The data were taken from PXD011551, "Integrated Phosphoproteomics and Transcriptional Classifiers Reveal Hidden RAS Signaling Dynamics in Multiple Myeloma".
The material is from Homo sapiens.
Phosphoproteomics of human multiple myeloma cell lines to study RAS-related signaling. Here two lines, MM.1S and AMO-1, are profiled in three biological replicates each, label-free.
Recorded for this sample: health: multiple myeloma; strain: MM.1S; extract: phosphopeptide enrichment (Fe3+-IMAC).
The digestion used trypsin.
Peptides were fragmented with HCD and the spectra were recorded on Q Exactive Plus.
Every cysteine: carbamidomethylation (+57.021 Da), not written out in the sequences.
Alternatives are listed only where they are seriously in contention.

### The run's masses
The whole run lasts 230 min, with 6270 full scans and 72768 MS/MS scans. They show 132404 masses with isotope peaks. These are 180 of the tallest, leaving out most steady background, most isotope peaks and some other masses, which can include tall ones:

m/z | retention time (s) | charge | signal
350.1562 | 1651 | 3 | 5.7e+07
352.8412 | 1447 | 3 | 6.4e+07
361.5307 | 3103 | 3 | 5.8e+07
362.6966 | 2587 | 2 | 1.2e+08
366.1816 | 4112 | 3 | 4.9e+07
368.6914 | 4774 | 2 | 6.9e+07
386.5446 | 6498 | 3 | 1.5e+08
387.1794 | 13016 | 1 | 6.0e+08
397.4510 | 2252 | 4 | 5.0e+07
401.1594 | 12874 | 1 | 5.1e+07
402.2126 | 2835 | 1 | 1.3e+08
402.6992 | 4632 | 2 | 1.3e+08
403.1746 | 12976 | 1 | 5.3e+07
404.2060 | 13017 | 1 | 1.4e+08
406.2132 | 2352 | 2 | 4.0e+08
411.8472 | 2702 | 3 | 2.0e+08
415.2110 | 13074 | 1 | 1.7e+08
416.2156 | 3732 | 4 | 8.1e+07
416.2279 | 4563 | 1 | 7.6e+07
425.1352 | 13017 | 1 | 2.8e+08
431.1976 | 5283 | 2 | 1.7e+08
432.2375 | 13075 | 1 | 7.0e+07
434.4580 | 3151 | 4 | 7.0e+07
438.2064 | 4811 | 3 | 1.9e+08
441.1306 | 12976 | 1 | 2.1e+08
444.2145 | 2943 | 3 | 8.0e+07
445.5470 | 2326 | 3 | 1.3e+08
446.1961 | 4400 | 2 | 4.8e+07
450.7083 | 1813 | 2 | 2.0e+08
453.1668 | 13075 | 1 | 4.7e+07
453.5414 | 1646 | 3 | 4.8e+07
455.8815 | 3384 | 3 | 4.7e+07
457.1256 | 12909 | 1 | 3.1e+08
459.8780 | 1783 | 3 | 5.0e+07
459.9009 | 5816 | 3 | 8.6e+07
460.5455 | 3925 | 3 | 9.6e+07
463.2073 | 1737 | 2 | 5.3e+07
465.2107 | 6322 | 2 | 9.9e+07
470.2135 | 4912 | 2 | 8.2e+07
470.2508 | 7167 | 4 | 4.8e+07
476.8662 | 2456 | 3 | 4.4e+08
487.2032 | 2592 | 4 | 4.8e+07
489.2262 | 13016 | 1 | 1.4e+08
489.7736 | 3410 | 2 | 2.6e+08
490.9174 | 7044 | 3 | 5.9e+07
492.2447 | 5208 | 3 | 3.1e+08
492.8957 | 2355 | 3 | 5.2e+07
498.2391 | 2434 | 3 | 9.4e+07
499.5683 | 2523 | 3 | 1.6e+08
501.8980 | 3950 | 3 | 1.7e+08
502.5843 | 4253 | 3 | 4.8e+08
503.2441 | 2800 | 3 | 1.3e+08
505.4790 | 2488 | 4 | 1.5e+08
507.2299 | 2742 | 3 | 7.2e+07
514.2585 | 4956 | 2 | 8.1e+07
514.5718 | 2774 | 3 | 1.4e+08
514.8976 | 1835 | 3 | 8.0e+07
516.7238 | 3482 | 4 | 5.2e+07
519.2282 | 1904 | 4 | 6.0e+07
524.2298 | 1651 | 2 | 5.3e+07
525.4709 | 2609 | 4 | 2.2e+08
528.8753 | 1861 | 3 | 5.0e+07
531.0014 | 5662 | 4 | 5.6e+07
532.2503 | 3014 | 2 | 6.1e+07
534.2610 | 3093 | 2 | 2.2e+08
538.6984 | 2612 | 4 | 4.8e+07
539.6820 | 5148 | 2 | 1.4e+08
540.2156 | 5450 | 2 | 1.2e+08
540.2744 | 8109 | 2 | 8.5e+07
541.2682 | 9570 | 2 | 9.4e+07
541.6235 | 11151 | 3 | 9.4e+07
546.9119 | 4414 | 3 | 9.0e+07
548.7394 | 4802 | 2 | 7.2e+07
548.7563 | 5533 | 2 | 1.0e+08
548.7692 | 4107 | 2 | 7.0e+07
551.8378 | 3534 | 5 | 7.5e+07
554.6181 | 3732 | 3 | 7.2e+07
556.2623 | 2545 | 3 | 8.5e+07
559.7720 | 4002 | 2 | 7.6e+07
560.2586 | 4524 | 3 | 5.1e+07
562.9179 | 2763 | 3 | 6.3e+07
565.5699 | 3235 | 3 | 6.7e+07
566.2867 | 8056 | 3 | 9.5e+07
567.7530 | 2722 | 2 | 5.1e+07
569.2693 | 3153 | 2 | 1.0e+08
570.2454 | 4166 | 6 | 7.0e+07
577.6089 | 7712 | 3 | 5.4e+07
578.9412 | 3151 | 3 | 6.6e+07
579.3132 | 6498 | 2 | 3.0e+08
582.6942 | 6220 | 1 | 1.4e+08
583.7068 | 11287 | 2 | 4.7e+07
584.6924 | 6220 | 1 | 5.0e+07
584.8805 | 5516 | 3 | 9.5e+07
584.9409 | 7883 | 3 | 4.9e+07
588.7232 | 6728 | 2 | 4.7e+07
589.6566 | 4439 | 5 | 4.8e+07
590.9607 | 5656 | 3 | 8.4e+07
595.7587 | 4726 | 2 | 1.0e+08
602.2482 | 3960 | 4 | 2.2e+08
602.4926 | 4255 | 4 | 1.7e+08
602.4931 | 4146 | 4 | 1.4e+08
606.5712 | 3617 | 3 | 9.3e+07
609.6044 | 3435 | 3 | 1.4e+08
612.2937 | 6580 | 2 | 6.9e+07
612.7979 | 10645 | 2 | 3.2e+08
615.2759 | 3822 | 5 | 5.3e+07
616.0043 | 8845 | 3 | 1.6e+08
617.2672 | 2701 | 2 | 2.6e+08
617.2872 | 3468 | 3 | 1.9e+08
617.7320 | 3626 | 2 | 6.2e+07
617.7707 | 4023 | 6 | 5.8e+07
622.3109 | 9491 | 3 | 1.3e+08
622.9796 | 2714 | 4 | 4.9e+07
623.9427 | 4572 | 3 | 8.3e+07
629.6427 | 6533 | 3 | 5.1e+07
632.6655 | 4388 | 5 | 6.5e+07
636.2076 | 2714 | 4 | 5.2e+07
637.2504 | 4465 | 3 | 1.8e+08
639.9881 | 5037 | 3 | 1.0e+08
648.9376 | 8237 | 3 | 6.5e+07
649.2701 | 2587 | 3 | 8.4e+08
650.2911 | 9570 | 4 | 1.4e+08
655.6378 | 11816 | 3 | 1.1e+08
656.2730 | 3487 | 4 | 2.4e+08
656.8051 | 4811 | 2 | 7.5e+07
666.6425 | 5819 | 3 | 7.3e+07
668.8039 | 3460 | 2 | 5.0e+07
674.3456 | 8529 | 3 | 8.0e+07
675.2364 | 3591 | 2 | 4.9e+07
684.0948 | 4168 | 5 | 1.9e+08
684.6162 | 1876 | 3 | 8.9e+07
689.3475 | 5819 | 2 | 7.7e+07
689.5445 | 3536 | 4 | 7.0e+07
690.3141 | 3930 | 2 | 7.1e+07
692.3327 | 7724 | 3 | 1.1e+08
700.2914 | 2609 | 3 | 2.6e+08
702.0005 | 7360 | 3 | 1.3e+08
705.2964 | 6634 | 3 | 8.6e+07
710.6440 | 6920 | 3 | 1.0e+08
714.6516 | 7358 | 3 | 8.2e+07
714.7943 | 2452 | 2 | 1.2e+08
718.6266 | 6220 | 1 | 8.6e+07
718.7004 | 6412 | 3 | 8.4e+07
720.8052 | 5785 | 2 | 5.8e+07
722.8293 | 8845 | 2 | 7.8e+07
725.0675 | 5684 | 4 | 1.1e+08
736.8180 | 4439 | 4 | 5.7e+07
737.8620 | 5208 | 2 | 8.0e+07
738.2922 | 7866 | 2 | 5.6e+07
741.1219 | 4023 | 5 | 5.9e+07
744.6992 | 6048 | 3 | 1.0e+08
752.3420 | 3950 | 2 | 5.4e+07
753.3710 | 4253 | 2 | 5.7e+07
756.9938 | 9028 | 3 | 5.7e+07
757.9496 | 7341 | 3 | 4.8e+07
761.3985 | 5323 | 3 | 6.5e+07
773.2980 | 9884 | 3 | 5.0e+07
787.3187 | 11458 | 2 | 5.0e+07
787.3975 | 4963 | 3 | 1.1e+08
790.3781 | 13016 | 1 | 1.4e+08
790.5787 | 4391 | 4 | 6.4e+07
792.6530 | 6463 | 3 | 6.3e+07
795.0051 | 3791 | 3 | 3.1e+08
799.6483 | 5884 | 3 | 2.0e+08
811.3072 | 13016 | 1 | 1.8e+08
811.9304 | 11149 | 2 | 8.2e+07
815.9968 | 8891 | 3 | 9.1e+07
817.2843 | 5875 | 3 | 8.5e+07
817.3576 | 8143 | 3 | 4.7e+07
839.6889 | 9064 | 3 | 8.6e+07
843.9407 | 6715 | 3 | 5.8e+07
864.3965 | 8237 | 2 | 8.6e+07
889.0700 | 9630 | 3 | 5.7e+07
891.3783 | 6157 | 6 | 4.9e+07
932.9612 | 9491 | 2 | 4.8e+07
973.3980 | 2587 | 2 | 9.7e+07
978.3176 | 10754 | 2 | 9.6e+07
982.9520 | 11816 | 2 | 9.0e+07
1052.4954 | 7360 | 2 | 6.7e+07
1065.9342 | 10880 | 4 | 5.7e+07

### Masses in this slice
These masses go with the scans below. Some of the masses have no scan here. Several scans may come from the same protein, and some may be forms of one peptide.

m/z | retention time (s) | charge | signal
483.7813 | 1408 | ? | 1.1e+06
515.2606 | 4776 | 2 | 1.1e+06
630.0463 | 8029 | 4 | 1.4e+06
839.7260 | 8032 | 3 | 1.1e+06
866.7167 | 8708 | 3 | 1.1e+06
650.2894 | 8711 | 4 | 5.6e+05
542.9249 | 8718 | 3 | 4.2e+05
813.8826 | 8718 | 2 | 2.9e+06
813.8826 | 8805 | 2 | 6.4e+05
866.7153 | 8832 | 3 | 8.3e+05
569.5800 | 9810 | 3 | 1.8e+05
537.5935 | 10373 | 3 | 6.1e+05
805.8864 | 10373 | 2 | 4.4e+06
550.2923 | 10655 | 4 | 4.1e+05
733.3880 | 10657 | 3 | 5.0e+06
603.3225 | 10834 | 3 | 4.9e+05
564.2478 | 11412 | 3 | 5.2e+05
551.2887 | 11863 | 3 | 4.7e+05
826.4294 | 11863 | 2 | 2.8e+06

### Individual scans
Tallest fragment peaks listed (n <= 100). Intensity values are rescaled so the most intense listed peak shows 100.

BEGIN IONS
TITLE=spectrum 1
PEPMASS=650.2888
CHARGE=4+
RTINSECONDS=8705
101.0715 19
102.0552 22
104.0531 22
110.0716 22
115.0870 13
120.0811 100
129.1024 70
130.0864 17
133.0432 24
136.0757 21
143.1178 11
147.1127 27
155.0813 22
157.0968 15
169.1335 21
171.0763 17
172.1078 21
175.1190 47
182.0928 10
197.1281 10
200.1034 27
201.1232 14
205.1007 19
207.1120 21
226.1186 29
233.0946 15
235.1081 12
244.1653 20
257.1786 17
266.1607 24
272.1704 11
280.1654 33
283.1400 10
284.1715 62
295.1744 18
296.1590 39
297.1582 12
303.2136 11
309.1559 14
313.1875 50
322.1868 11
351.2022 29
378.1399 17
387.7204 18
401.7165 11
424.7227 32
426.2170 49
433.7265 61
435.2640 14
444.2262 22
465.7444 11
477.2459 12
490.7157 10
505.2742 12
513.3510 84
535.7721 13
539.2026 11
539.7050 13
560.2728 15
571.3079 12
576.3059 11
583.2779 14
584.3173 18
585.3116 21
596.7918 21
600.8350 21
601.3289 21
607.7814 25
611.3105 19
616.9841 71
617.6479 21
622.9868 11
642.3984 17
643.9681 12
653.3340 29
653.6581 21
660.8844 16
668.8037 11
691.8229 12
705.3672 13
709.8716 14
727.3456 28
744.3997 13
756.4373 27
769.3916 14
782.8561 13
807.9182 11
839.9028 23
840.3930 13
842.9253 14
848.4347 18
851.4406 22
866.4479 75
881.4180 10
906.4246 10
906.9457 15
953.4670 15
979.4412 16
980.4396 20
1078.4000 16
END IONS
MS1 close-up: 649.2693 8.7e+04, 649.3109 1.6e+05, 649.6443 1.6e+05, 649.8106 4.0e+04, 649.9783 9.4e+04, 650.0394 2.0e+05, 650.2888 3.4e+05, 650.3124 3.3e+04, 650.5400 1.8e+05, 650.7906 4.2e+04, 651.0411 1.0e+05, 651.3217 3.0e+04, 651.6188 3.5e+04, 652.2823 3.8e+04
Ions assigned: 147.1127 y1; 284.1715 y2; 584.3173 y5; 769.3916 y7; 866.4479 y8; 433.7265 y8²⁺; 953.4670 y9; 477.2459 y9²⁺; 607.7814 y11²⁺; 200.1034 b2; 313.1875 b3; 444.2262 b4; 129.1024 y1-H2O; 130.0864 y1-NH3; 266.1607 y2-H2O; 848.4347 y8-H2O; 424.7227 y8-H2O²⁺; 691.8229 y13-H3PO4²⁺; 727.3456 y14-H3PO4²⁺; 839.9028 y16-H3PO4²⁺; 182.0928 b2-H2O; 295.1744 b3-H2O; 296.1590 b3-NH3; 426.2170 b4-H2O; 101.0715 a1; 172.1078 a2; 283.1400 int. PGQ; 297.1582 int. PQA; 378.1399 int. PVT[+79.9663]; 104.0531 immonium M; 110.0716 immonium H; 133.0432 immonium C(cam)
ID: QALMPVT[+79.9663]PQAS[+79.9663]VCTSPGQGKDHK with an M+1 precursor, probable
Source protein: Serine/threonine-protein kinase D3 (PRKD3, O94806)

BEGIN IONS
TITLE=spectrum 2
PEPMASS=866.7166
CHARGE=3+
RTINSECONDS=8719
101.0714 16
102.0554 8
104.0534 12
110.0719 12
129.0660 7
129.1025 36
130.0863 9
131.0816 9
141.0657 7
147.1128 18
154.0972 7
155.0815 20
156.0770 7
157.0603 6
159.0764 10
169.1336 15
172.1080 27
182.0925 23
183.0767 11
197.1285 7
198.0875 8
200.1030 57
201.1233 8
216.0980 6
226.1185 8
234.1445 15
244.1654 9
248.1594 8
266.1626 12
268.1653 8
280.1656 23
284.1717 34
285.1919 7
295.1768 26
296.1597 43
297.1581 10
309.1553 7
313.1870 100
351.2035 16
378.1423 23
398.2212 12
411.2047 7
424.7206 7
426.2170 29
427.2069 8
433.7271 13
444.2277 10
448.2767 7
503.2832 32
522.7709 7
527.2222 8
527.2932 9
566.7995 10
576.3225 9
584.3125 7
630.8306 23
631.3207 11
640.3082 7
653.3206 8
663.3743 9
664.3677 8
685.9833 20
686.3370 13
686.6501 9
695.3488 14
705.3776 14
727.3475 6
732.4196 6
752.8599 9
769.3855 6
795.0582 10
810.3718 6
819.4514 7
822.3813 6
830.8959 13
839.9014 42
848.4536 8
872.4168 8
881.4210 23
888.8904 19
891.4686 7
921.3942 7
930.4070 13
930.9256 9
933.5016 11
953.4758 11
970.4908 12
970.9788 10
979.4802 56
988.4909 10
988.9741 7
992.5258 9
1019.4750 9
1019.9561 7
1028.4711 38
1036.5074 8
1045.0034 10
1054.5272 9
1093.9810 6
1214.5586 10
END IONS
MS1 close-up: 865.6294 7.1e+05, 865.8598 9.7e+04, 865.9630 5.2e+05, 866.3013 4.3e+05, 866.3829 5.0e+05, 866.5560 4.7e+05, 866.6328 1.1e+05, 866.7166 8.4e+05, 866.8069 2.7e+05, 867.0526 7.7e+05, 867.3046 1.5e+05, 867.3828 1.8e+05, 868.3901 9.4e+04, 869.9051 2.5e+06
Ions assigned: 147.1128 y1; 284.1717 y2; 527.2932 y4; 584.3125 y5; 433.7271 y8²⁺; 953.4758 y9; 1054.5272 y10; 1214.5586 y11; 888.8904 y16²⁺; 200.1030 b2; 313.1870 b3; 444.2277 b4; 129.1025 y1-H2O; 130.0863 y1-NH3; 266.1626 y2-H2O; 695.3488 y6-NH3; 424.7206 y8-H2O²⁺; 1036.5074 y10-H2O; 727.3475 y14-H3PO4²⁺; 839.9014 y16-H3PO4²⁺; 930.4070 y17-H3PO4²⁺; 1093.9810 y20-H3PO4²⁺; 182.0925 b2-H2O; 183.0767 b2-NH3; 295.1768 b3-H2O; 296.1597 b3-NH3; 426.2170 b4-H2O; 1028.4711 b9-H2O; 101.0714 a1; 172.1080 a2; 285.1919 a3; 155.0815 int. PG; 169.1336 int. PV-CO; 197.1285 int. PV; 226.1185 int. PQ; 297.1581 int. PQA; 378.1423 int. PVT[+79.9663]; 104.0534 immonium M; 110.0719 immonium H
ID: QALMPVT[+79.9663]PQAS[+79.9663]VCTSPGQGKDHK with an M+1 precursor, secure
Source protein: Serine/threonine-protein kinase D3 (PRKD3, O94806)

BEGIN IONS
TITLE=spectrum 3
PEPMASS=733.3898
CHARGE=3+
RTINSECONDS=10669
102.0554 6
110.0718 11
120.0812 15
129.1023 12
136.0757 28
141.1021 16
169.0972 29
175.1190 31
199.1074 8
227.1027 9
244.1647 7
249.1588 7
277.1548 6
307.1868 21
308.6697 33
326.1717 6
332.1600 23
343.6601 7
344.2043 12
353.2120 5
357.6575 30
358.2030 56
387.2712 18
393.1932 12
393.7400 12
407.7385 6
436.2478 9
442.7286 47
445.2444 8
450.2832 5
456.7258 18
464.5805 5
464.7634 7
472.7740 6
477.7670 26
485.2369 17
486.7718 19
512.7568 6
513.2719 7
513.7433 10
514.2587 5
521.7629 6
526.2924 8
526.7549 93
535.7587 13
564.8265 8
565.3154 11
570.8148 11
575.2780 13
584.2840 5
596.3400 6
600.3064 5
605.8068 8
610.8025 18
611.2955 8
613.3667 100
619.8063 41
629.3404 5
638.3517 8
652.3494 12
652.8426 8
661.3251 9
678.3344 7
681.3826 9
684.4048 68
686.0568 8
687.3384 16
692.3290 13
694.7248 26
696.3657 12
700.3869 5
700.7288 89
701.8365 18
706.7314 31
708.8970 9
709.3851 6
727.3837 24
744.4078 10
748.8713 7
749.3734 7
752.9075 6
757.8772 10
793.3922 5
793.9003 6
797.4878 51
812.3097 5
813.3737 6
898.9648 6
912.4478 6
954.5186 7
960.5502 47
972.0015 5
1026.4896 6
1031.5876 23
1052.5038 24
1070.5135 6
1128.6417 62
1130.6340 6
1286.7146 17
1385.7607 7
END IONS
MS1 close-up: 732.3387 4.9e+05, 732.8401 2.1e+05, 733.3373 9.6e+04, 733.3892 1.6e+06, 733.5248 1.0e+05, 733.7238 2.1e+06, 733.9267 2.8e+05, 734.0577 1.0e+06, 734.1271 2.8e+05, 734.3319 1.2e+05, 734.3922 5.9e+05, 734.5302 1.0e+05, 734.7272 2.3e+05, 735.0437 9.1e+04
Ions assigned: 175.1190 y1; 387.2712 y3; 613.3667 y5; 307.1868 y5²⁺; 684.4048 y6; 797.4878 y7; 960.5502 y8; 1031.5876 y9; 1128.6417 y10; 564.8265 y10²⁺; 1286.7146 y12; 357.6575 b5²⁺; 813.3737 b6; 912.4478 b7; 456.7258 b7²⁺; 485.2369 b8²⁺; 1070.5135 b9; 535.7587 b9²⁺; 584.2840 b10²⁺; 619.8063 b11²⁺; 757.8772 b13²⁺; 793.3922 b14²⁺; 596.3400 y5-NH3; 308.6697 b5-H3PO4²⁺; 358.2030 b6-H3PO4²⁺; 407.7385 b7-H3PO4²⁺; 436.2478 b8-H3PO4²⁺; 1052.5038 b9-H2O; 486.7718 b9-H3PO4²⁺; 526.7549 b9-H2O²⁺; 575.2780 b10-H2O²⁺; 570.8148 b11-H3PO4²⁺; 610.8025 b11-H2O²⁺; 611.2955 b11-NH3²⁺; 652.3494 b12-H3PO4²⁺; 692.3290 b12-H2O²⁺; 708.8970 b13-H3PO4²⁺; 748.8713 b13-H2O²⁺; 744.4078 b14-H3PO4²⁺; 700.7288 prec-H3PO4³⁺; 727.3837 prec-H2O³⁺; 141.1021 int. PA-CO; 169.0972 int. PA; 199.1074 int. TP; 227.1027 int. PE; 249.1588 int. YL-CO; 277.1548 int. YL; 326.1717 int. PEV; 332.1600 int. PAY; 445.2444 int. PAYL; 102.0554 immonium E; 120.0812 immonium F; 136.0757 immonium Y; 749.3734 b13-H2O²⁺ M+1; 793.9003 b14²⁺ M+1
ID: SFRRS[+79.9663]VVGTPAYLAPEVLR, favoured / S[+79.9663]FRRSVVGTPAYLAPEVLR, outside chance
Source protein: Serine/threonine-protein kinase D3 (PRKD3, O94806) (or a close relative)

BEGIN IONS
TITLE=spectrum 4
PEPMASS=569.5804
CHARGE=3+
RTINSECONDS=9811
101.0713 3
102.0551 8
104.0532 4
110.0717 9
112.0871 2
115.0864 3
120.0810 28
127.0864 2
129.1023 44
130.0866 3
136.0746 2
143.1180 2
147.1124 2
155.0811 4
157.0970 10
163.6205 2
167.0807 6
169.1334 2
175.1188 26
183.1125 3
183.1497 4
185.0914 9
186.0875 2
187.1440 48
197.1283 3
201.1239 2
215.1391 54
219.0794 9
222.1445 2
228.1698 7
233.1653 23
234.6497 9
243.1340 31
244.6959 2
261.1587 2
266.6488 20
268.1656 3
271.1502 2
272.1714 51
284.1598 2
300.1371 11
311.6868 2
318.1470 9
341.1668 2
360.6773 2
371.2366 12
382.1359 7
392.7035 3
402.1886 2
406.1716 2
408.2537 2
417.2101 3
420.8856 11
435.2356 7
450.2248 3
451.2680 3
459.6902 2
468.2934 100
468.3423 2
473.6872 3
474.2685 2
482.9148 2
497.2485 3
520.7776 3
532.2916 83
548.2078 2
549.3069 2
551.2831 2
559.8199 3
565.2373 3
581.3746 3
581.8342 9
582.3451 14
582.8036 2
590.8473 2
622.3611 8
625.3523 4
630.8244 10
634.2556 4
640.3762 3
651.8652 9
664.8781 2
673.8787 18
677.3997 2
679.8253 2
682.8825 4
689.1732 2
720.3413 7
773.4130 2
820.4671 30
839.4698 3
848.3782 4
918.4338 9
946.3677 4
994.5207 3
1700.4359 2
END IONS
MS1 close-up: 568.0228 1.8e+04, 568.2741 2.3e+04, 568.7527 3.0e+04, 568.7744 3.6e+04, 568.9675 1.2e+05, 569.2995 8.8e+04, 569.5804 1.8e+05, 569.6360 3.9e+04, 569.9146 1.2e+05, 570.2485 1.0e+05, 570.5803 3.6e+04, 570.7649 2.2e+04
Ions assigned: 175.1188 y1; 435.2356 y3; 532.2916 y4; 266.6488 y4²⁺; 215.1391 b2; 382.1359 b3; 371.2366 y3-CH4SO; 468.2934 y4-CH4SO; 234.6497 y4-CH4SO²⁺; 581.3746 y5-CH4SO; 197.1283 b2-H2O; 284.1598 b3-H3PO4; 548.2078 b5-H2O; 187.1440 a2; 104.0532 immonium M; 112.0871 immonium R-NH3
ID: TIS[+79.9663]PSTS[+79.9663]NNIPLM[+15.9949]R, uncertain / TIS[+79.9663]PS[+79.9663]TSNNIPLM[+15.9949]R, outside chance / TIS[+79.9663]PST[+79.9663]SNNIPLM[+15.9949]R, outside chance
Source protein: Serine/threonine-protein kinase D3 (PRKD3, O94806) (or a close relative)

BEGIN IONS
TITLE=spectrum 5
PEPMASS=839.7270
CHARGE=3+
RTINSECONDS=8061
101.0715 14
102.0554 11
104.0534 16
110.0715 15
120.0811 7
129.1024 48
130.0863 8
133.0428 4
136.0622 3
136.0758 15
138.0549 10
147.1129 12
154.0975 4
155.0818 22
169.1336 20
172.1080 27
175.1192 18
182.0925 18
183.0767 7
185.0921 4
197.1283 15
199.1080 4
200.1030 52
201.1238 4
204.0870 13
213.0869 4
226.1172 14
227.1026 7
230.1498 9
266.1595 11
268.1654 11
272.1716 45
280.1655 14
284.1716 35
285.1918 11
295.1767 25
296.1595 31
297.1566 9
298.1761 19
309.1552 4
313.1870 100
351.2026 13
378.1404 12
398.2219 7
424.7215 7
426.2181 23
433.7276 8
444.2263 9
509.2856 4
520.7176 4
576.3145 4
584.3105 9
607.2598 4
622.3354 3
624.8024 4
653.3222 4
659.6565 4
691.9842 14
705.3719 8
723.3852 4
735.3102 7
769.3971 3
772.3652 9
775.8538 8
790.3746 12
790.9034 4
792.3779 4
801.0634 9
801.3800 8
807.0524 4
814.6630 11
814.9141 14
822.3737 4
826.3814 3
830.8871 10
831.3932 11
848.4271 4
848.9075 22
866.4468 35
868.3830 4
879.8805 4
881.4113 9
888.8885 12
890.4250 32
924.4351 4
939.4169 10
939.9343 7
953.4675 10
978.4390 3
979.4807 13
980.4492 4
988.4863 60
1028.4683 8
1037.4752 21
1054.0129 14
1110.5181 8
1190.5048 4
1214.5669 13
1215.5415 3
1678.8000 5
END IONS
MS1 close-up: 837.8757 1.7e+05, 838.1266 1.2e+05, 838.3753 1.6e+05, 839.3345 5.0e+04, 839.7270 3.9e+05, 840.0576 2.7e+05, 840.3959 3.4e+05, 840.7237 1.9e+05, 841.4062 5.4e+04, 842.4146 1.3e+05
Ions assigned: 147.1129 y1; 284.1716 y2; 584.3105 y5; 769.3971 y7; 866.4468 y8; 433.7276 y8²⁺; 1214.5669 y11; 848.9075 y16²⁺; 939.4169 y17²⁺; 1037.4752 y19²⁺; 200.1030 b2; 313.1870 b3; 444.2263 b4; 129.1024 y1-H2O; 130.0863 y1-NH3; 266.1595 y2-H2O; 509.2856 y4-H2O; 424.7215 y8-H2O²⁺; 1678.8000 y16-H2O; 890.4250 y17-H3PO4²⁺; 988.4863 y19-H3PO4²⁺; 1054.0129 y20-H3PO4²⁺; 182.0925 b2-H2O; 183.0767 b2-NH3; 295.1767 b3-H2O; 296.1595 b3-NH3; 426.2181 b4-H2O; 622.3354 b6-H2O; 723.3852 b7-H3PO4; 1028.4683 b9-H2O; 101.0715 a1; 172.1080 a2; 285.1918 a3; 155.0818 int. PG; 169.1336 int. PV-CO; 185.0921 int. SP; 197.1283 int. PV; 226.1172 int. PQ; 297.1566 int. PQA; 378.1404 int. PVT[+79.9663]; 104.0534 immonium M; 110.0715 immonium H; 133.0428 immonium C(cam)
ID: QALMPVT[+79.9663]PQASVCTSPGQGKDHK, probable / QALMPVTPQAS[+79.9663]VCTSPGQGKDHK, outside chance
Source protein: Serine/threonine-protein kinase D3 (PRKD3, O94806)

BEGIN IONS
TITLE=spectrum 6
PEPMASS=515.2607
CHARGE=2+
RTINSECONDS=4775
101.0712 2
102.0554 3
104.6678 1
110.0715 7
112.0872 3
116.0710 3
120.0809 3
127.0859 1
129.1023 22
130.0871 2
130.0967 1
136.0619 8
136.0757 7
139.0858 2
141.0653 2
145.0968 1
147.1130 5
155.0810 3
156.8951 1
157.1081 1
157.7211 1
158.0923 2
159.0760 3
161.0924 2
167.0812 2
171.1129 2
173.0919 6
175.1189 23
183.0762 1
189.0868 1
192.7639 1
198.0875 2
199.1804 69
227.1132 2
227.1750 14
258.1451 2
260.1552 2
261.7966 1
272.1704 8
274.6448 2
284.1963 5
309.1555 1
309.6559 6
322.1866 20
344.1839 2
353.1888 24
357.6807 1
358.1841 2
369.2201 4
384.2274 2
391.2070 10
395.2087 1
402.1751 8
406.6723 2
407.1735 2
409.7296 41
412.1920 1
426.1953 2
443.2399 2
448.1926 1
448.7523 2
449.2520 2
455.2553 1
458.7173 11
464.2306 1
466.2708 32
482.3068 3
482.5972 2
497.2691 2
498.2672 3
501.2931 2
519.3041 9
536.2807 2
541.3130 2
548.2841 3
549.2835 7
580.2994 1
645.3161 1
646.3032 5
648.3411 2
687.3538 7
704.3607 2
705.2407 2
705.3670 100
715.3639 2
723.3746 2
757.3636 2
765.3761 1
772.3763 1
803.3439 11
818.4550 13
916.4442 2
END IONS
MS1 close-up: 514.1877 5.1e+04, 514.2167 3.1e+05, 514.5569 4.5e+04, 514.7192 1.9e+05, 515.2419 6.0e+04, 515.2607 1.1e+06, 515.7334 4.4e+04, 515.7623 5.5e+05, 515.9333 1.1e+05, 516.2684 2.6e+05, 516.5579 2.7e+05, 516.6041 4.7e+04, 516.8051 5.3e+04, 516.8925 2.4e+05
Ions assigned: 175.1189 y1; 322.1866 y2; 803.3439 y6; 402.1751 y6²⁺; 458.7173 y7²⁺; 227.1750 b2; 284.1963 b3; 157.1081 y1-H2O; 158.0923 y1-NH3; 391.2070 y3-H3PO4; 519.3041 y4-H3PO4; 260.1552 y4-H3PO4²⁺; 648.3411 y5-H3PO4; 705.3670 y6-H3PO4; 353.1888 y6-H3PO4²⁺; 818.4550 y7-H3PO4; 409.7296 y7-H3PO4²⁺; 199.1804 a2; 466.2708 prec-H3PO4²⁺; 171.1129 int. IG; 258.1451 int. EK; 102.0554 immonium E; 112.0872 immonium R-NH3; 120.0809 immonium F
ID: IIGEKS[+79.9663]FR, secure
Source protein: Serine/threonine-protein kinase D3 (PRKD3, O94806) (or a close relative)

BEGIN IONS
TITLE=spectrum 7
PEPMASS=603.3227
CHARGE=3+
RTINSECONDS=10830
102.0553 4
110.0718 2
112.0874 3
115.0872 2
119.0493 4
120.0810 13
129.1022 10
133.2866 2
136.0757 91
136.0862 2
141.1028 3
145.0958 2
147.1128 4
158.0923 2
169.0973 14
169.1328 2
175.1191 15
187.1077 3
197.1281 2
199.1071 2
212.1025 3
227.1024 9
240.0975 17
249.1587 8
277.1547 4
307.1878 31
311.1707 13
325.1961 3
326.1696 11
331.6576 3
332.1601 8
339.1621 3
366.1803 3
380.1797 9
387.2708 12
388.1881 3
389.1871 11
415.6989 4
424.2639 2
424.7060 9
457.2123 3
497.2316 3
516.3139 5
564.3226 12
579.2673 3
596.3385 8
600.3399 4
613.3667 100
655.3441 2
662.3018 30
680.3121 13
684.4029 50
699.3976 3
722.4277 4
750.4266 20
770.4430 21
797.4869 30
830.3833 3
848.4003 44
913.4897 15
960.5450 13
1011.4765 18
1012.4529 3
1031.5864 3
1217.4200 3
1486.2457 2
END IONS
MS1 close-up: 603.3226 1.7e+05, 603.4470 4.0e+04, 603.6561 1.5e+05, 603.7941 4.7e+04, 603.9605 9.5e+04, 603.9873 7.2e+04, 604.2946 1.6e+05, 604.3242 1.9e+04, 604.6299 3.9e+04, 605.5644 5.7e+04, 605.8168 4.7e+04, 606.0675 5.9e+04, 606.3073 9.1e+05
Ions assigned: 175.1191 y1; 387.2708 y3; 516.3139 y4; 613.3667 y5; 307.1878 y5²⁺; 684.4029 y6; 797.4869 y7; 960.5450 y8; 1031.5864 y9; 579.2673 b5; 680.3121 b6; 389.1871 b7²⁺; 848.4003 b8; 424.7060 b8²⁺; 1011.4765 b9; 158.0923 y1-NH3; 596.3385 y5-NH3; 325.1961 b3-H3PO4; 424.2639 b4-H3PO4; 662.3018 b6-H2O; 331.6576 b6-H2O²⁺; 380.1797 b7-H2O²⁺; 750.4266 b8-H3PO4; 830.3833 b8-H2O; 415.6989 b8-H2O²⁺; 913.4897 b9-H3PO4; 497.2316 b9-H2O²⁺; 141.1028 int. PA-CO; 169.0973 int. PA; 199.1071 int. TP; 227.1024 int. PE; 249.1587 int. YL-CO; 277.1547 int. YL; 326.1696 int. PEV; 332.1601 int. PAY; 102.0553 immonium E; 112.0874 immonium R-NH3; 136.0757 immonium Y
ID: RS[+79.9663]VVGTPAYLAPEVLR, secure
Source protein: Serine/threonine-protein kinase D3 (PRKD3, O94806) (or a close relative)

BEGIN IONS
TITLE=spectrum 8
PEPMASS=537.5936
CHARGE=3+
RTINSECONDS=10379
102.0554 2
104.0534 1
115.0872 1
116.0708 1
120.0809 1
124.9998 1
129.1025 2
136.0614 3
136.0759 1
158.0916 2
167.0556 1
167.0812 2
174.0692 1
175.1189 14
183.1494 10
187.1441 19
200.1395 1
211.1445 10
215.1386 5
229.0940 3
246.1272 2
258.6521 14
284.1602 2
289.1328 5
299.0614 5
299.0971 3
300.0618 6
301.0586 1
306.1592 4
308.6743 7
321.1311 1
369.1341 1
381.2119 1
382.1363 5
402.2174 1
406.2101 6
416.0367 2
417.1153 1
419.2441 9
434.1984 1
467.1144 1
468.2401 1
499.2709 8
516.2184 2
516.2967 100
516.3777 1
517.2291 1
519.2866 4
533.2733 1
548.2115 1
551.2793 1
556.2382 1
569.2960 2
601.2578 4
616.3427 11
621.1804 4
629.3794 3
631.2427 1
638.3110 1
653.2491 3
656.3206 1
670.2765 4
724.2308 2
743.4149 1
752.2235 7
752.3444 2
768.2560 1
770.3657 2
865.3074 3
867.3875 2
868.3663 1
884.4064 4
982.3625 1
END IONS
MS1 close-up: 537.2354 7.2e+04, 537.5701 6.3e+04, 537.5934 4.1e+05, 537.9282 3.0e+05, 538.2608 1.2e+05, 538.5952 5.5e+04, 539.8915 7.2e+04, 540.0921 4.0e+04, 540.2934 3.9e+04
Ions assigned: 175.1189 y1; 306.1592 y2; 419.2441 y3; 516.2967 y4; 258.6521 y4²⁺; 629.3794 y5; 743.4149 y6; 215.1386 b2; 382.1363 b3; 158.0916 y1-NH3; 289.1328 y2-NH3; 402.2174 y3-NH3; 499.2709 y4-NH3; 284.1602 b3-H3PO4; 381.2119 b4-H3PO4; 468.2401 b5-H3PO4; 548.2115 b5-H2O; 569.2960 b6-H3PO4; 656.3206 b7-H3PO4; 770.3657 b8-H3PO4; 884.4064 b9-H3PO4; 187.1441 a2; 183.1494 int. IP-CO; 211.1445 int. IP; 229.0940 int. NN; 601.2578 int. PSTSNN; 104.0534 immonium M
ID: TIS[+79.9663]PSTSNNIPLMR, secure
Source protein: Serine/threonine-protein kinase D3 (PRKD3, O94806) (or a close relative)

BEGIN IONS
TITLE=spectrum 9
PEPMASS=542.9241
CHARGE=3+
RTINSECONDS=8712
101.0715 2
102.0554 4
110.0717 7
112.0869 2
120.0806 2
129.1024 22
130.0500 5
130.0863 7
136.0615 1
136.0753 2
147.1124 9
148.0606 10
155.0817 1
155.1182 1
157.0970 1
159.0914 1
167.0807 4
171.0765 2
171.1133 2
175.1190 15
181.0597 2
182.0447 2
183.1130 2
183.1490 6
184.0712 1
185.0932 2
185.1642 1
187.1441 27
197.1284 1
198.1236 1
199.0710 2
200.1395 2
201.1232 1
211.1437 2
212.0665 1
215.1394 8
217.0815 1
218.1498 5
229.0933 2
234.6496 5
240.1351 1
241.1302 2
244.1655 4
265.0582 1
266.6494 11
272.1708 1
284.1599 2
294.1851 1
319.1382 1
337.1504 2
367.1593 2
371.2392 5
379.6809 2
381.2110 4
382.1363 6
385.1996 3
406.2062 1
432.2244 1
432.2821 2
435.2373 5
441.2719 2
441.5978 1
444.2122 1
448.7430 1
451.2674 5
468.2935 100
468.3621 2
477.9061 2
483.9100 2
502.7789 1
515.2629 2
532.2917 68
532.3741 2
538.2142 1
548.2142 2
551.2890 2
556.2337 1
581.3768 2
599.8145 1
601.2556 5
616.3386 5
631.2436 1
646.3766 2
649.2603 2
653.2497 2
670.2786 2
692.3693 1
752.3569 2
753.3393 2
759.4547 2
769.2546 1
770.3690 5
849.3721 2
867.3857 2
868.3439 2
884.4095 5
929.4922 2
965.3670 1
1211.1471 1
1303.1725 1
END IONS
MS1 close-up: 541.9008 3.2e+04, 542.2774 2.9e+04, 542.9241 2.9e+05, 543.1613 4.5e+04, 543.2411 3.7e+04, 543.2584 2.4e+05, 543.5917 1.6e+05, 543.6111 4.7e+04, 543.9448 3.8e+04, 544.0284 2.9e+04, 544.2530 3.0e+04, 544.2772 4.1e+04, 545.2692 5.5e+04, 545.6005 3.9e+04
Compared with scan 8, this peptide measures about 15.99 Da heavier. Recurring here: that scan's b2, b3 and y1. Shifted by that mass, divided by the ion's charge: that scan's y3 to 435.2373, y4 to 532.2917, y4²⁺ to 266.6494.
Ions assigned: 175.1190 y1; 435.2373 y3; 532.2917 y4; 266.6494 y4²⁺; 215.1394 b2; 382.1363 b3; 868.3439 b8; 371.2392 y3-CH4SO; 468.2935 y4-CH4SO; 515.2629 y4-NH3; 234.6496 y4-CH4SO²⁺; 581.3768 y5-CH4SO; 197.1284 b2-H2O; 284.1599 b3-H3PO4; 381.2110 b4-H3PO4; 548.2142 b5-H2O; 649.2603 b6-H2O; 770.3690 b8-H3PO4; 884.4095 b9-H3PO4; 965.3670 b9-NH3; 187.1441 a2; 601.2556 int. PSTSNN; 112.0869 immonium R-NH3
ID: TIS[+79.9663]PSTSNNIPLM[+15.9949]R, secure
Source protein: Serine/threonine-protein kinase D3 (PRKD3, O94806) (or a close relative)

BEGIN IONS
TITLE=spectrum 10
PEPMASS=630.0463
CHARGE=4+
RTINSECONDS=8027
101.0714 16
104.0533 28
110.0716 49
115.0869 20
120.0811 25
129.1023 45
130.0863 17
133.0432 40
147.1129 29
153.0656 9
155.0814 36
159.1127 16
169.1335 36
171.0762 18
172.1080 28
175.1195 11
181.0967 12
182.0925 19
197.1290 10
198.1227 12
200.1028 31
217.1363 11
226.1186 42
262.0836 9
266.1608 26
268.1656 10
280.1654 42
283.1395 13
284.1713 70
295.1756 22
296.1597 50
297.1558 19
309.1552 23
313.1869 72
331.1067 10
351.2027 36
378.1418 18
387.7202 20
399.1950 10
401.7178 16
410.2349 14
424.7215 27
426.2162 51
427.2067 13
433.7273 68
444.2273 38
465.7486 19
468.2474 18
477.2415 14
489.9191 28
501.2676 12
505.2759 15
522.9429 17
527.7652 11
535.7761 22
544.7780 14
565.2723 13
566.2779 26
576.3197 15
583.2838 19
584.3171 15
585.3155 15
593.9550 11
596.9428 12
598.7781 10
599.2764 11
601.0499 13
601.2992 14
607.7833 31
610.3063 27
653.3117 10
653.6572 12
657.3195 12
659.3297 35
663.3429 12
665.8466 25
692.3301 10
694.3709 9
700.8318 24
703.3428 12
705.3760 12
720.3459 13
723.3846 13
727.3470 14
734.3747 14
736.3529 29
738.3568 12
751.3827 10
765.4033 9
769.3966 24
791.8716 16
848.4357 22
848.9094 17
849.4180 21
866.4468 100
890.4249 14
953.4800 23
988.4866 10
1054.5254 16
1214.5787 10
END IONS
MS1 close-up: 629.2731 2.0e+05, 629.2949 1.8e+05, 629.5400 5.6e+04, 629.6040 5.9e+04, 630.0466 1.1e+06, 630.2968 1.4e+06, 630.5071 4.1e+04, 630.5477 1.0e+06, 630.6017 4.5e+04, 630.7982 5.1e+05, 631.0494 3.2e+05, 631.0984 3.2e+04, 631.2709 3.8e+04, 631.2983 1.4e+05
Same neutral mass as scan 5, at another charge. The peaks in common include that scan's b4, y1, y2, y5, y7, y8, y8²⁺ and y16²⁺.
Ions assigned: 147.1129 y1; 284.1713 y2; 399.1950 y3; 584.3171 y5; 769.3966 y7; 866.4468 y8; 433.7273 y8²⁺; 953.4800 y9; 477.2415 y9²⁺; 1054.5254 y10; 527.7652 y10²⁺; 607.7833 y11²⁺; 657.3195 y12²⁺; 700.8318 y13²⁺; 736.3529 y14²⁺; 848.9094 y16²⁺; 566.2779 y16³⁺; 200.1028 b2; 313.1869 b3; 444.2273 b4; 129.1023 y1-H2O; 130.0863 y1-NH3; 266.1608 y2-H2O; 694.3709 y6-H2O; 751.3827 y7-H2O; 848.4357 y8-H2O; 849.4180 y8-NH3; 424.7215 y8-H2O²⁺; 598.7781 y11-H2O²⁺; 599.2764 y11-NH3²⁺; 727.3470 y14-H2O²⁺; 791.8716 y15-NH3²⁺; 890.4249 y17-H3PO4²⁺; 988.4866 y19-H3PO4²⁺; 182.0925 b2-H2O; 295.1756 b3-H2O; 296.1597 b3-NH3; 426.2162 b4-H2O; 427.2067 b4-NH3; 723.3846 b7-H3PO4; 101.0714 a1; 172.1080 a2; 155.0814 int. PG; 169.1335 int. PV-CO; 197.1290 int. PV; 198.1227 int. PQ-CO; 226.1186 int. PQ; 262.0836 int. CT; 283.1395 int. PGQ; 297.1558 int. PQA; 378.1418 int. PVT[+79.9663]; 583.2838 int. PGQGKD; 104.0533 immonium M; 110.0716 immonium H; 133.0432 immonium C(cam)
ID: QALMPVT[+79.9663]PQASVCTSPGQGKDHK, secure
Source protein: Serine/threonine-protein kinase D3 (PRKD3, O94806)

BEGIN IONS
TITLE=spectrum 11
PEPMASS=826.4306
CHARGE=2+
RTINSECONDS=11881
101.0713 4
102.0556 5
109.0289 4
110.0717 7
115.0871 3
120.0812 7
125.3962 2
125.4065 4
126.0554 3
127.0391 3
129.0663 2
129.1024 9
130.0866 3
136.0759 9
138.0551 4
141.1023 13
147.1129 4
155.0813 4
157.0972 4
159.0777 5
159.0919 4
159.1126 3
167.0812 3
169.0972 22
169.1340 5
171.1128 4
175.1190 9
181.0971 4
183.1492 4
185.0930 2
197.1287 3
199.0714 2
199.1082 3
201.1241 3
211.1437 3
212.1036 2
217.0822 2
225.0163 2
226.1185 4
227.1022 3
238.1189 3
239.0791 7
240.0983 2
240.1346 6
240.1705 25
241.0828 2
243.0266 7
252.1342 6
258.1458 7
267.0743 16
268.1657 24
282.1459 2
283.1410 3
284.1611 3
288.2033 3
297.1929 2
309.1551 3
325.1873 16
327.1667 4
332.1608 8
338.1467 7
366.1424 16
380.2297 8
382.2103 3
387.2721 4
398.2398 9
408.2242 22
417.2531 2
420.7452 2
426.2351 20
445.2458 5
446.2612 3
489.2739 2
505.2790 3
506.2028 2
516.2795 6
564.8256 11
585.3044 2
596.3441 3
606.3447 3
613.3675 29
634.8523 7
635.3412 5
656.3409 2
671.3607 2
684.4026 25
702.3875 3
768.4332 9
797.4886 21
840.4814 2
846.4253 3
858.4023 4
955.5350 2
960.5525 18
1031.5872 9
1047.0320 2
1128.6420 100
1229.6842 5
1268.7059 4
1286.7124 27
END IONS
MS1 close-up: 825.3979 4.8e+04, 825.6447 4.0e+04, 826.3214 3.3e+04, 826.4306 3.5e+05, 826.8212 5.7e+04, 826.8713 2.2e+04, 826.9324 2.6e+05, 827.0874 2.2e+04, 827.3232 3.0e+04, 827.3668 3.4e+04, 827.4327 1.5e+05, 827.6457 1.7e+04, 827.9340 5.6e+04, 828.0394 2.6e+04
Relative to scan 7, this peptide measures about 156.10 Da lighter. Shared peaks include that scan's y1, y3, y5, y6, y7, y8 and y9.
Ions assigned: 175.1190 y1; 288.2033 y2; 387.2721 y3; 613.3675 y5; 684.4026 y6; 797.4886 y7; 960.5525 y8; 1031.5872 y9; 1128.6420 y10; 564.8256 y10²⁺; 1229.6842 y11; 1286.7124 y12; 267.0743 b2; 366.1424 b3; 596.3441 y5-NH3; 606.3447 y11-H2O²⁺; 1268.7059 y12-H2O; 634.8523 y12-H2O²⁺; 635.3412 y12-NH3²⁺; 169.0972 b2-H3PO4; 268.1657 b3-H3PO4; 325.1873 b4-H3PO4; 426.2351 b5-H3PO4; 506.2028 b5-H2O; 239.0791 a2; 338.1467 a3; 129.1024 int. VG-CO; 157.0972 int. VG; 159.0777 int. GT; 171.1128 int. TP-CO; 181.0971 int. TP-H2O; 199.1082 int. TP; 227.1022 int. PE; 240.1346 int. VGT-H2O; 258.1458 int. VGT; 327.1667 int. GTPA; 332.1608 int. PAY; 445.2458 int. PAYL; 516.2795 int. PAYLA; 102.0556 immonium E; 136.0759 immonium Y
ID: S[+79.9663]VVGTPAYLAPEVLR, secure
Source protein: Serine/threonine-protein kinase D3 (PRKD3, O94806) (or a close relative)

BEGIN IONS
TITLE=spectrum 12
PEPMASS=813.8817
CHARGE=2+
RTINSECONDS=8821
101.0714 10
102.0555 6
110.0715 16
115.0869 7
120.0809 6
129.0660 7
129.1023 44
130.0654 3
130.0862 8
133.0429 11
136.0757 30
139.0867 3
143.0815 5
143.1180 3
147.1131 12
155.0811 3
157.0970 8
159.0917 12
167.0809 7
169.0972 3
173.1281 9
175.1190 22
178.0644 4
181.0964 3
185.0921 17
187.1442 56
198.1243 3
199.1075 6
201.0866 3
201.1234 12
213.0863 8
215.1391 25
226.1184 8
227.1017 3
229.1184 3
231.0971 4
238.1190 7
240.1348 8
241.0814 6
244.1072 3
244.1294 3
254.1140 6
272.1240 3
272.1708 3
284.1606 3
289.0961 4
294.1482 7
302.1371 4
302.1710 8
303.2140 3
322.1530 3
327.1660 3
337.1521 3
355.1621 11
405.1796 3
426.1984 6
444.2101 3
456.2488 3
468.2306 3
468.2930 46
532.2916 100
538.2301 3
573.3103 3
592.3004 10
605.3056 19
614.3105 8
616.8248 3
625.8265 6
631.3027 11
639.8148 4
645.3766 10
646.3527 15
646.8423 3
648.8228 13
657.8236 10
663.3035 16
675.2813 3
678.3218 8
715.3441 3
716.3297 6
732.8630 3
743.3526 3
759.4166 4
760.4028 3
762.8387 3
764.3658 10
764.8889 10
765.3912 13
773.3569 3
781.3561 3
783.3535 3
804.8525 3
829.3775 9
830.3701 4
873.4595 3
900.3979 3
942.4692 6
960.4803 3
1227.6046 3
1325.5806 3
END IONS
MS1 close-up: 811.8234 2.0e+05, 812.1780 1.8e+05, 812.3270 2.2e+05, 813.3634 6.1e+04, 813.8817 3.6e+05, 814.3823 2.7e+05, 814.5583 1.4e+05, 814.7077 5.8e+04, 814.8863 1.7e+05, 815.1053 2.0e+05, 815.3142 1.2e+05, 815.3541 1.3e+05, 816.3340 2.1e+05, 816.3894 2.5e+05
Ions assigned: 175.1190 y1; 322.1530 y2; 532.2916 y4; 645.3766 y5; 759.4166 y6; 873.4595 y7; 1325.5806 y11; 663.3035 y11²⁺; 215.1391 b2; 302.1710 b3; 468.2930 y4-CH4SO; 1227.6046 y11-H3PO4; 614.3105 y11-H3PO4²⁺; 631.3027 y11-CH4SO²⁺; 657.8236 y12-H3PO4²⁺; 284.1606 b3-H2O; 187.1442 a2; 764.8889 prec-H3PO4²⁺; 765.3912 prec-H3PO4²⁺ M+1
ID: TISPS[+79.9663]TSNNIPLM[+15.9949]R, uncertain / TISPSTS[+79.9663]NNIPLM[+15.9949]R, outside chance / TISPST[+79.9663]SNNIPLM[+15.9949]R, outside chance
Source protein: Serine/threonine-protein kinase D3 (PRKD3, O94806) (or a close relative)

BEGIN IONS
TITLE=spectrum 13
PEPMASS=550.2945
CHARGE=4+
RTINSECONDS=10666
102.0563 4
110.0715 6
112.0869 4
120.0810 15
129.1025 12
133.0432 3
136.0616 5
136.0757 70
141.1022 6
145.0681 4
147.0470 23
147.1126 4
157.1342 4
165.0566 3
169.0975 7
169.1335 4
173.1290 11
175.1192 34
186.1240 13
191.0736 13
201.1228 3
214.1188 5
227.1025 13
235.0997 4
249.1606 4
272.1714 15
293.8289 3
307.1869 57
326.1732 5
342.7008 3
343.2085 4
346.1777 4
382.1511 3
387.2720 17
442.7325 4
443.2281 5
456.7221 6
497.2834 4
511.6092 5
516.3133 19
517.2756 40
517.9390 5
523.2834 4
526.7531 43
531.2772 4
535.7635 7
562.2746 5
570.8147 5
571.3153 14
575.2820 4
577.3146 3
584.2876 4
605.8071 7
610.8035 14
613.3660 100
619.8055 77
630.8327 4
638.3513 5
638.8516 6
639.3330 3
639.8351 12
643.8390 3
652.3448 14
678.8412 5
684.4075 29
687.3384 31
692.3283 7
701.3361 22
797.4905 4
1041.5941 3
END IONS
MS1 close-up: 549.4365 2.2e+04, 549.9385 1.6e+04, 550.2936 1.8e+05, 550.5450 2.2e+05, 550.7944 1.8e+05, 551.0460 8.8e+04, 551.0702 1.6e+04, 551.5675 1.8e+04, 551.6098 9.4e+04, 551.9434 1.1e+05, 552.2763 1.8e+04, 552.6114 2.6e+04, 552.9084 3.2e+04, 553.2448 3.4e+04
Relative to scan 7, this peptide measures about 390.20 Da heavier. The peaks in common include that scan's y1, y3, y4, y5, y5²⁺, y6 and y7. Moved by the same mass, divided by the ion's charge: that scan's b7²⁺ to 584.2876 (b10²⁺ here), b8²⁺ to 619.8055 (b11²⁺ here).
Ions assigned: 175.1192 y1; 387.2720 y3; 516.3133 y4; 613.3660 y5; 307.1869 y5²⁺; 684.4075 y6; 342.7008 y6²⁺; 797.4905 y7; 456.7221 b7²⁺; 535.7635 b9²⁺; 584.2876 b10²⁺; 619.8055 b11²⁺; 701.3361 b12²⁺; 526.7531 b9-H2O²⁺; 575.2820 b10-H2O²⁺; 570.8147 b11-H3PO4²⁺; 610.8035 b11-H2O²⁺; 652.3448 b12-H3PO4²⁺; 692.3283 b12-H2O²⁺; 141.1022 int. PA-CO; 169.0975 int. PA; 227.1025 int. PE; 326.1732 int. PEV; 343.2085 int. RSV; 102.0563 immonium E; 112.0869 immonium R-NH3; 120.0810 immonium F; 136.0757 immonium Y
ID: S[+79.9663]FRRSVVGTPAYLAPEVLR, uncertain / SFRRS[+79.9663]VVGTPAYLAPEVLR, uncertain / SFRRSVVGT[+79.9663]PAYLAPEVLR, outside chance
Source protein: Serine/threonine-protein kinase D3 (PRKD3, O94806) (or a close relative)

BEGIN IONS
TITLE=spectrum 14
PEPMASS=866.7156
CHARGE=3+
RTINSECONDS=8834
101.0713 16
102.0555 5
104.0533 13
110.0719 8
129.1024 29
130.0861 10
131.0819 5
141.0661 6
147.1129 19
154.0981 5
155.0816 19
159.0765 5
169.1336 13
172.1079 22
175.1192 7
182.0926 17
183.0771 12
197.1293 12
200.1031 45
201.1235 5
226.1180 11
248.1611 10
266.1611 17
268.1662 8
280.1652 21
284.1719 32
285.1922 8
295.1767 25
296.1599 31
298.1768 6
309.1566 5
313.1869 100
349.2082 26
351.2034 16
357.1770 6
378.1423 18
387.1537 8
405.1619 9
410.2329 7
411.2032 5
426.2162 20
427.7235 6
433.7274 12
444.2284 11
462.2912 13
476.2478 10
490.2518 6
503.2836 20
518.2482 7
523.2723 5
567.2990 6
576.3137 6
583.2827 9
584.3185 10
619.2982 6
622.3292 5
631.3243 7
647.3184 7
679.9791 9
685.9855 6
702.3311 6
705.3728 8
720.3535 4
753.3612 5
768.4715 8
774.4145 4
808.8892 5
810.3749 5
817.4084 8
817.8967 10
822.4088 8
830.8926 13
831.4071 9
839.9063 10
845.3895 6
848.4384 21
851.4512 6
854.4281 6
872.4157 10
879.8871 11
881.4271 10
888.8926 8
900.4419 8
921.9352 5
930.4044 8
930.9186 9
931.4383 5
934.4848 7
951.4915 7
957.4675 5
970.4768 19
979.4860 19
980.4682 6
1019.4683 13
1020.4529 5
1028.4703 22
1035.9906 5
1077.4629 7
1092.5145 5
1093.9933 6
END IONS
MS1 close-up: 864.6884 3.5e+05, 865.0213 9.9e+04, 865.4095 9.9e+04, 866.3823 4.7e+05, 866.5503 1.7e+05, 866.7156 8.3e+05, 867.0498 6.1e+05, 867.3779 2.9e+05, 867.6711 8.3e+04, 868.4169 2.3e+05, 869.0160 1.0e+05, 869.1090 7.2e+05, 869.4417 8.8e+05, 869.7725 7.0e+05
Ions assigned: 147.1129 y1; 284.1719 y2; 584.3185 y5; 433.7274 y8²⁺; 888.8926 y16²⁺; 1077.4629 y19²⁺; 200.1031 b2; 313.1869 b3; 444.2284 b4; 129.1024 y1-H2O; 130.0861 y1-NH3; 266.1611 y2-H2O; 848.4384 y8-H2O; 839.9063 y16-H3PO4²⁺; 879.8871 y16-H2O²⁺; 930.4044 y17-H3PO4²⁺; 1093.9933 y20-H3PO4²⁺; 182.0926 b2-H2O; 183.0771 b2-NH3; 295.1767 b3-H2O; 296.1599 b3-NH3; 426.2162 b4-H2O; 523.2723 b5-H2O; 1028.4703 b9-H2O; 101.0713 a1; 172.1079 a2; 285.1922 a3; 131.0819 int. AS-CO; 141.0661 int. AS-H2O; 155.0816 int. PG; 159.0765 int. AS; 169.1336 int. PV-CO; 197.1293 int. PV; 226.1180 int. PQ; 378.1423 int. PVT[+79.9663]; 583.2827 int. PGQGKD; 104.0533 immonium M; 110.0719 immonium H
ID: QALMPVT[+79.9663]PQASVCTS[+79.9663]PGQGKDHK with an M+1 precursor, uncertain / QALMPVT[+79.9663]PQAS[+79.9663]VCTSPGQGKDHK with an M+1 precursor, outside chance / QALMPVT[+79.9663]PQASVCT[+79.9663]SPGQGKDHK with an M+1 precursor, outside chance
Source protein: Serine/threonine-protein kinase D3 (PRKD3, O94806), if the peptide is right

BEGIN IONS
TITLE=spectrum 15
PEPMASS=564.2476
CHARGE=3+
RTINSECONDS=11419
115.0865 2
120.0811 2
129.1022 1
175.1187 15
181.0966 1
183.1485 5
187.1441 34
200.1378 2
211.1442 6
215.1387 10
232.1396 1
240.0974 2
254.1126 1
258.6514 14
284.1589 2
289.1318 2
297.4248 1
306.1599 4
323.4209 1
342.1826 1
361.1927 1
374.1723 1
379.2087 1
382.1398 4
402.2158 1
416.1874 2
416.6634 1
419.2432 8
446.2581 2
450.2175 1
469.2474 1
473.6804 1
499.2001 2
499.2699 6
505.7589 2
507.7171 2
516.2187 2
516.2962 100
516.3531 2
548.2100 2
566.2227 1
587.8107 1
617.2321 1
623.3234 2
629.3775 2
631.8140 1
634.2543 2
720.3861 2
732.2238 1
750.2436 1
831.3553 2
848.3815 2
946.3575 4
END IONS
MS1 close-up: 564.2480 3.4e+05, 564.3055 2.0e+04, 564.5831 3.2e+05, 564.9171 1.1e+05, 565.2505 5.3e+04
Ions assigned: 175.1187 y1; 306.1599 y2; 419.2432 y3; 516.2962 y4; 258.6514 y4²⁺; 629.3775 y5; 215.1387 b2; 382.1398 b3; 566.2227 b5; 289.1318 y2-NH3; 402.2158 y3-NH3; 499.2699 y4-NH3; 284.1589 b3-H3PO4; 548.2100 b5-H2O; 187.1441 a2; 183.1485 int. IP-CO; 211.1442 int. IP; 342.1826 int. PLM
ID: TIS[+79.9663]PSTS[+79.9663]NNIPLMR, uncertain / TIS[+79.9663]PS[+79.9663]TSNNIPLMR, outside chance / TIS[+79.9663]PST[+79.9663]SNNIPLMR, outside chance
Source protein: Serine/threonine-protein kinase D3 (PRKD3, O94806) (or a close relative)

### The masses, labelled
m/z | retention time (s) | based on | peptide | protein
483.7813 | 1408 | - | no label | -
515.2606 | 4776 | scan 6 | IIGEKS[+79.9663]FR | PRKD3 (or a close relative)
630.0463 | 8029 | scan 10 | QALMPVT[+79.9663]PQASVCTSPGQGKDHK | PRKD3
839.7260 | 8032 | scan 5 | QALMPVT[+79.9663]PQASVCTSPGQGKDHK (site uncertain) | PRKD3
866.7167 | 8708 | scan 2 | QALMPVT[+79.9663]PQAS[+79.9663]VCTSPGQGKDHK with an M+1 precursor | PRKD3
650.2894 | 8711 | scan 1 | QALMPVT[+79.9663]PQAS[+79.9663]VCTSPGQGKDHK with an M+1 precursor | PRKD3
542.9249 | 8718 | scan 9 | TIS[+79.9663]PSTSNNIPLM[+15.9949]R | PRKD3 (or a close relative)
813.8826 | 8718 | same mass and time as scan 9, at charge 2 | TIS[+79.9663]PSTSNNIPLM[+15.9949]R | PRKD3 (or a close relative)
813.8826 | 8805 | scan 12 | TISPS[+79.9663]TSNNIPLM[+15.9949]R (site uncertain) | PRKD3 (or a close relative)
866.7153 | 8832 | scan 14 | QALMPVT[+79.9663]PQASVCTS[+79.9663]PGQGKDHK with an M+1 precursor (only a guess) | PRKD3, if the peptide is right
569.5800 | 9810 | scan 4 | TIS[+79.9663]PSTS[+79.9663]NNIPLM[+15.9949]R (site uncertain) | PRKD3 (or a close relative)
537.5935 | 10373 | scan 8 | TIS[+79.9663]PSTSNNIPLMR | PRKD3 (or a close relative)
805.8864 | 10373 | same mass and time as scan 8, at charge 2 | TIS[+79.9663]PSTSNNIPLMR | PRKD3 (or a close relative)
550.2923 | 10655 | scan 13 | S[+79.9663]FRRSVVGTPAYLAPEVLR (site uncertain) | PRKD3 (or a close relative)
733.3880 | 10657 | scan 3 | SFRRS[+79.9663]VVGTPAYLAPEVLR (site uncertain) | PRKD3 (or a close relative)
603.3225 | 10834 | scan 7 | RS[+79.9663]VVGTPAYLAPEVLR | PRKD3 (or a close relative)
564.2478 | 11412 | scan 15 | TIS[+79.9663]PSTS[+79.9663]NNIPLMR (site uncertain) | PRKD3 (or a close relative)
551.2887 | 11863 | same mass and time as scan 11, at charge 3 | S[+79.9663]VVGTPAYLAPEVLR | PRKD3 (or a close relative)
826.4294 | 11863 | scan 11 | S[+79.9663]VVGTPAYLAPEVLR | PRKD3 (or a close relative)

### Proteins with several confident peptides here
- Scans 1, 2, 3, 4, 5, 6, 7, 8, 9, 10, 11, 12, 13 and 15: 6 peptides of Serine/threonine-protein kinase D3 (PRKD3, O94806). These scans cover residues 389-402, 529-551 and 726-749 of its 890 residues. 5 of the peptides could also come from a close relative. Scan 14 may belong here too.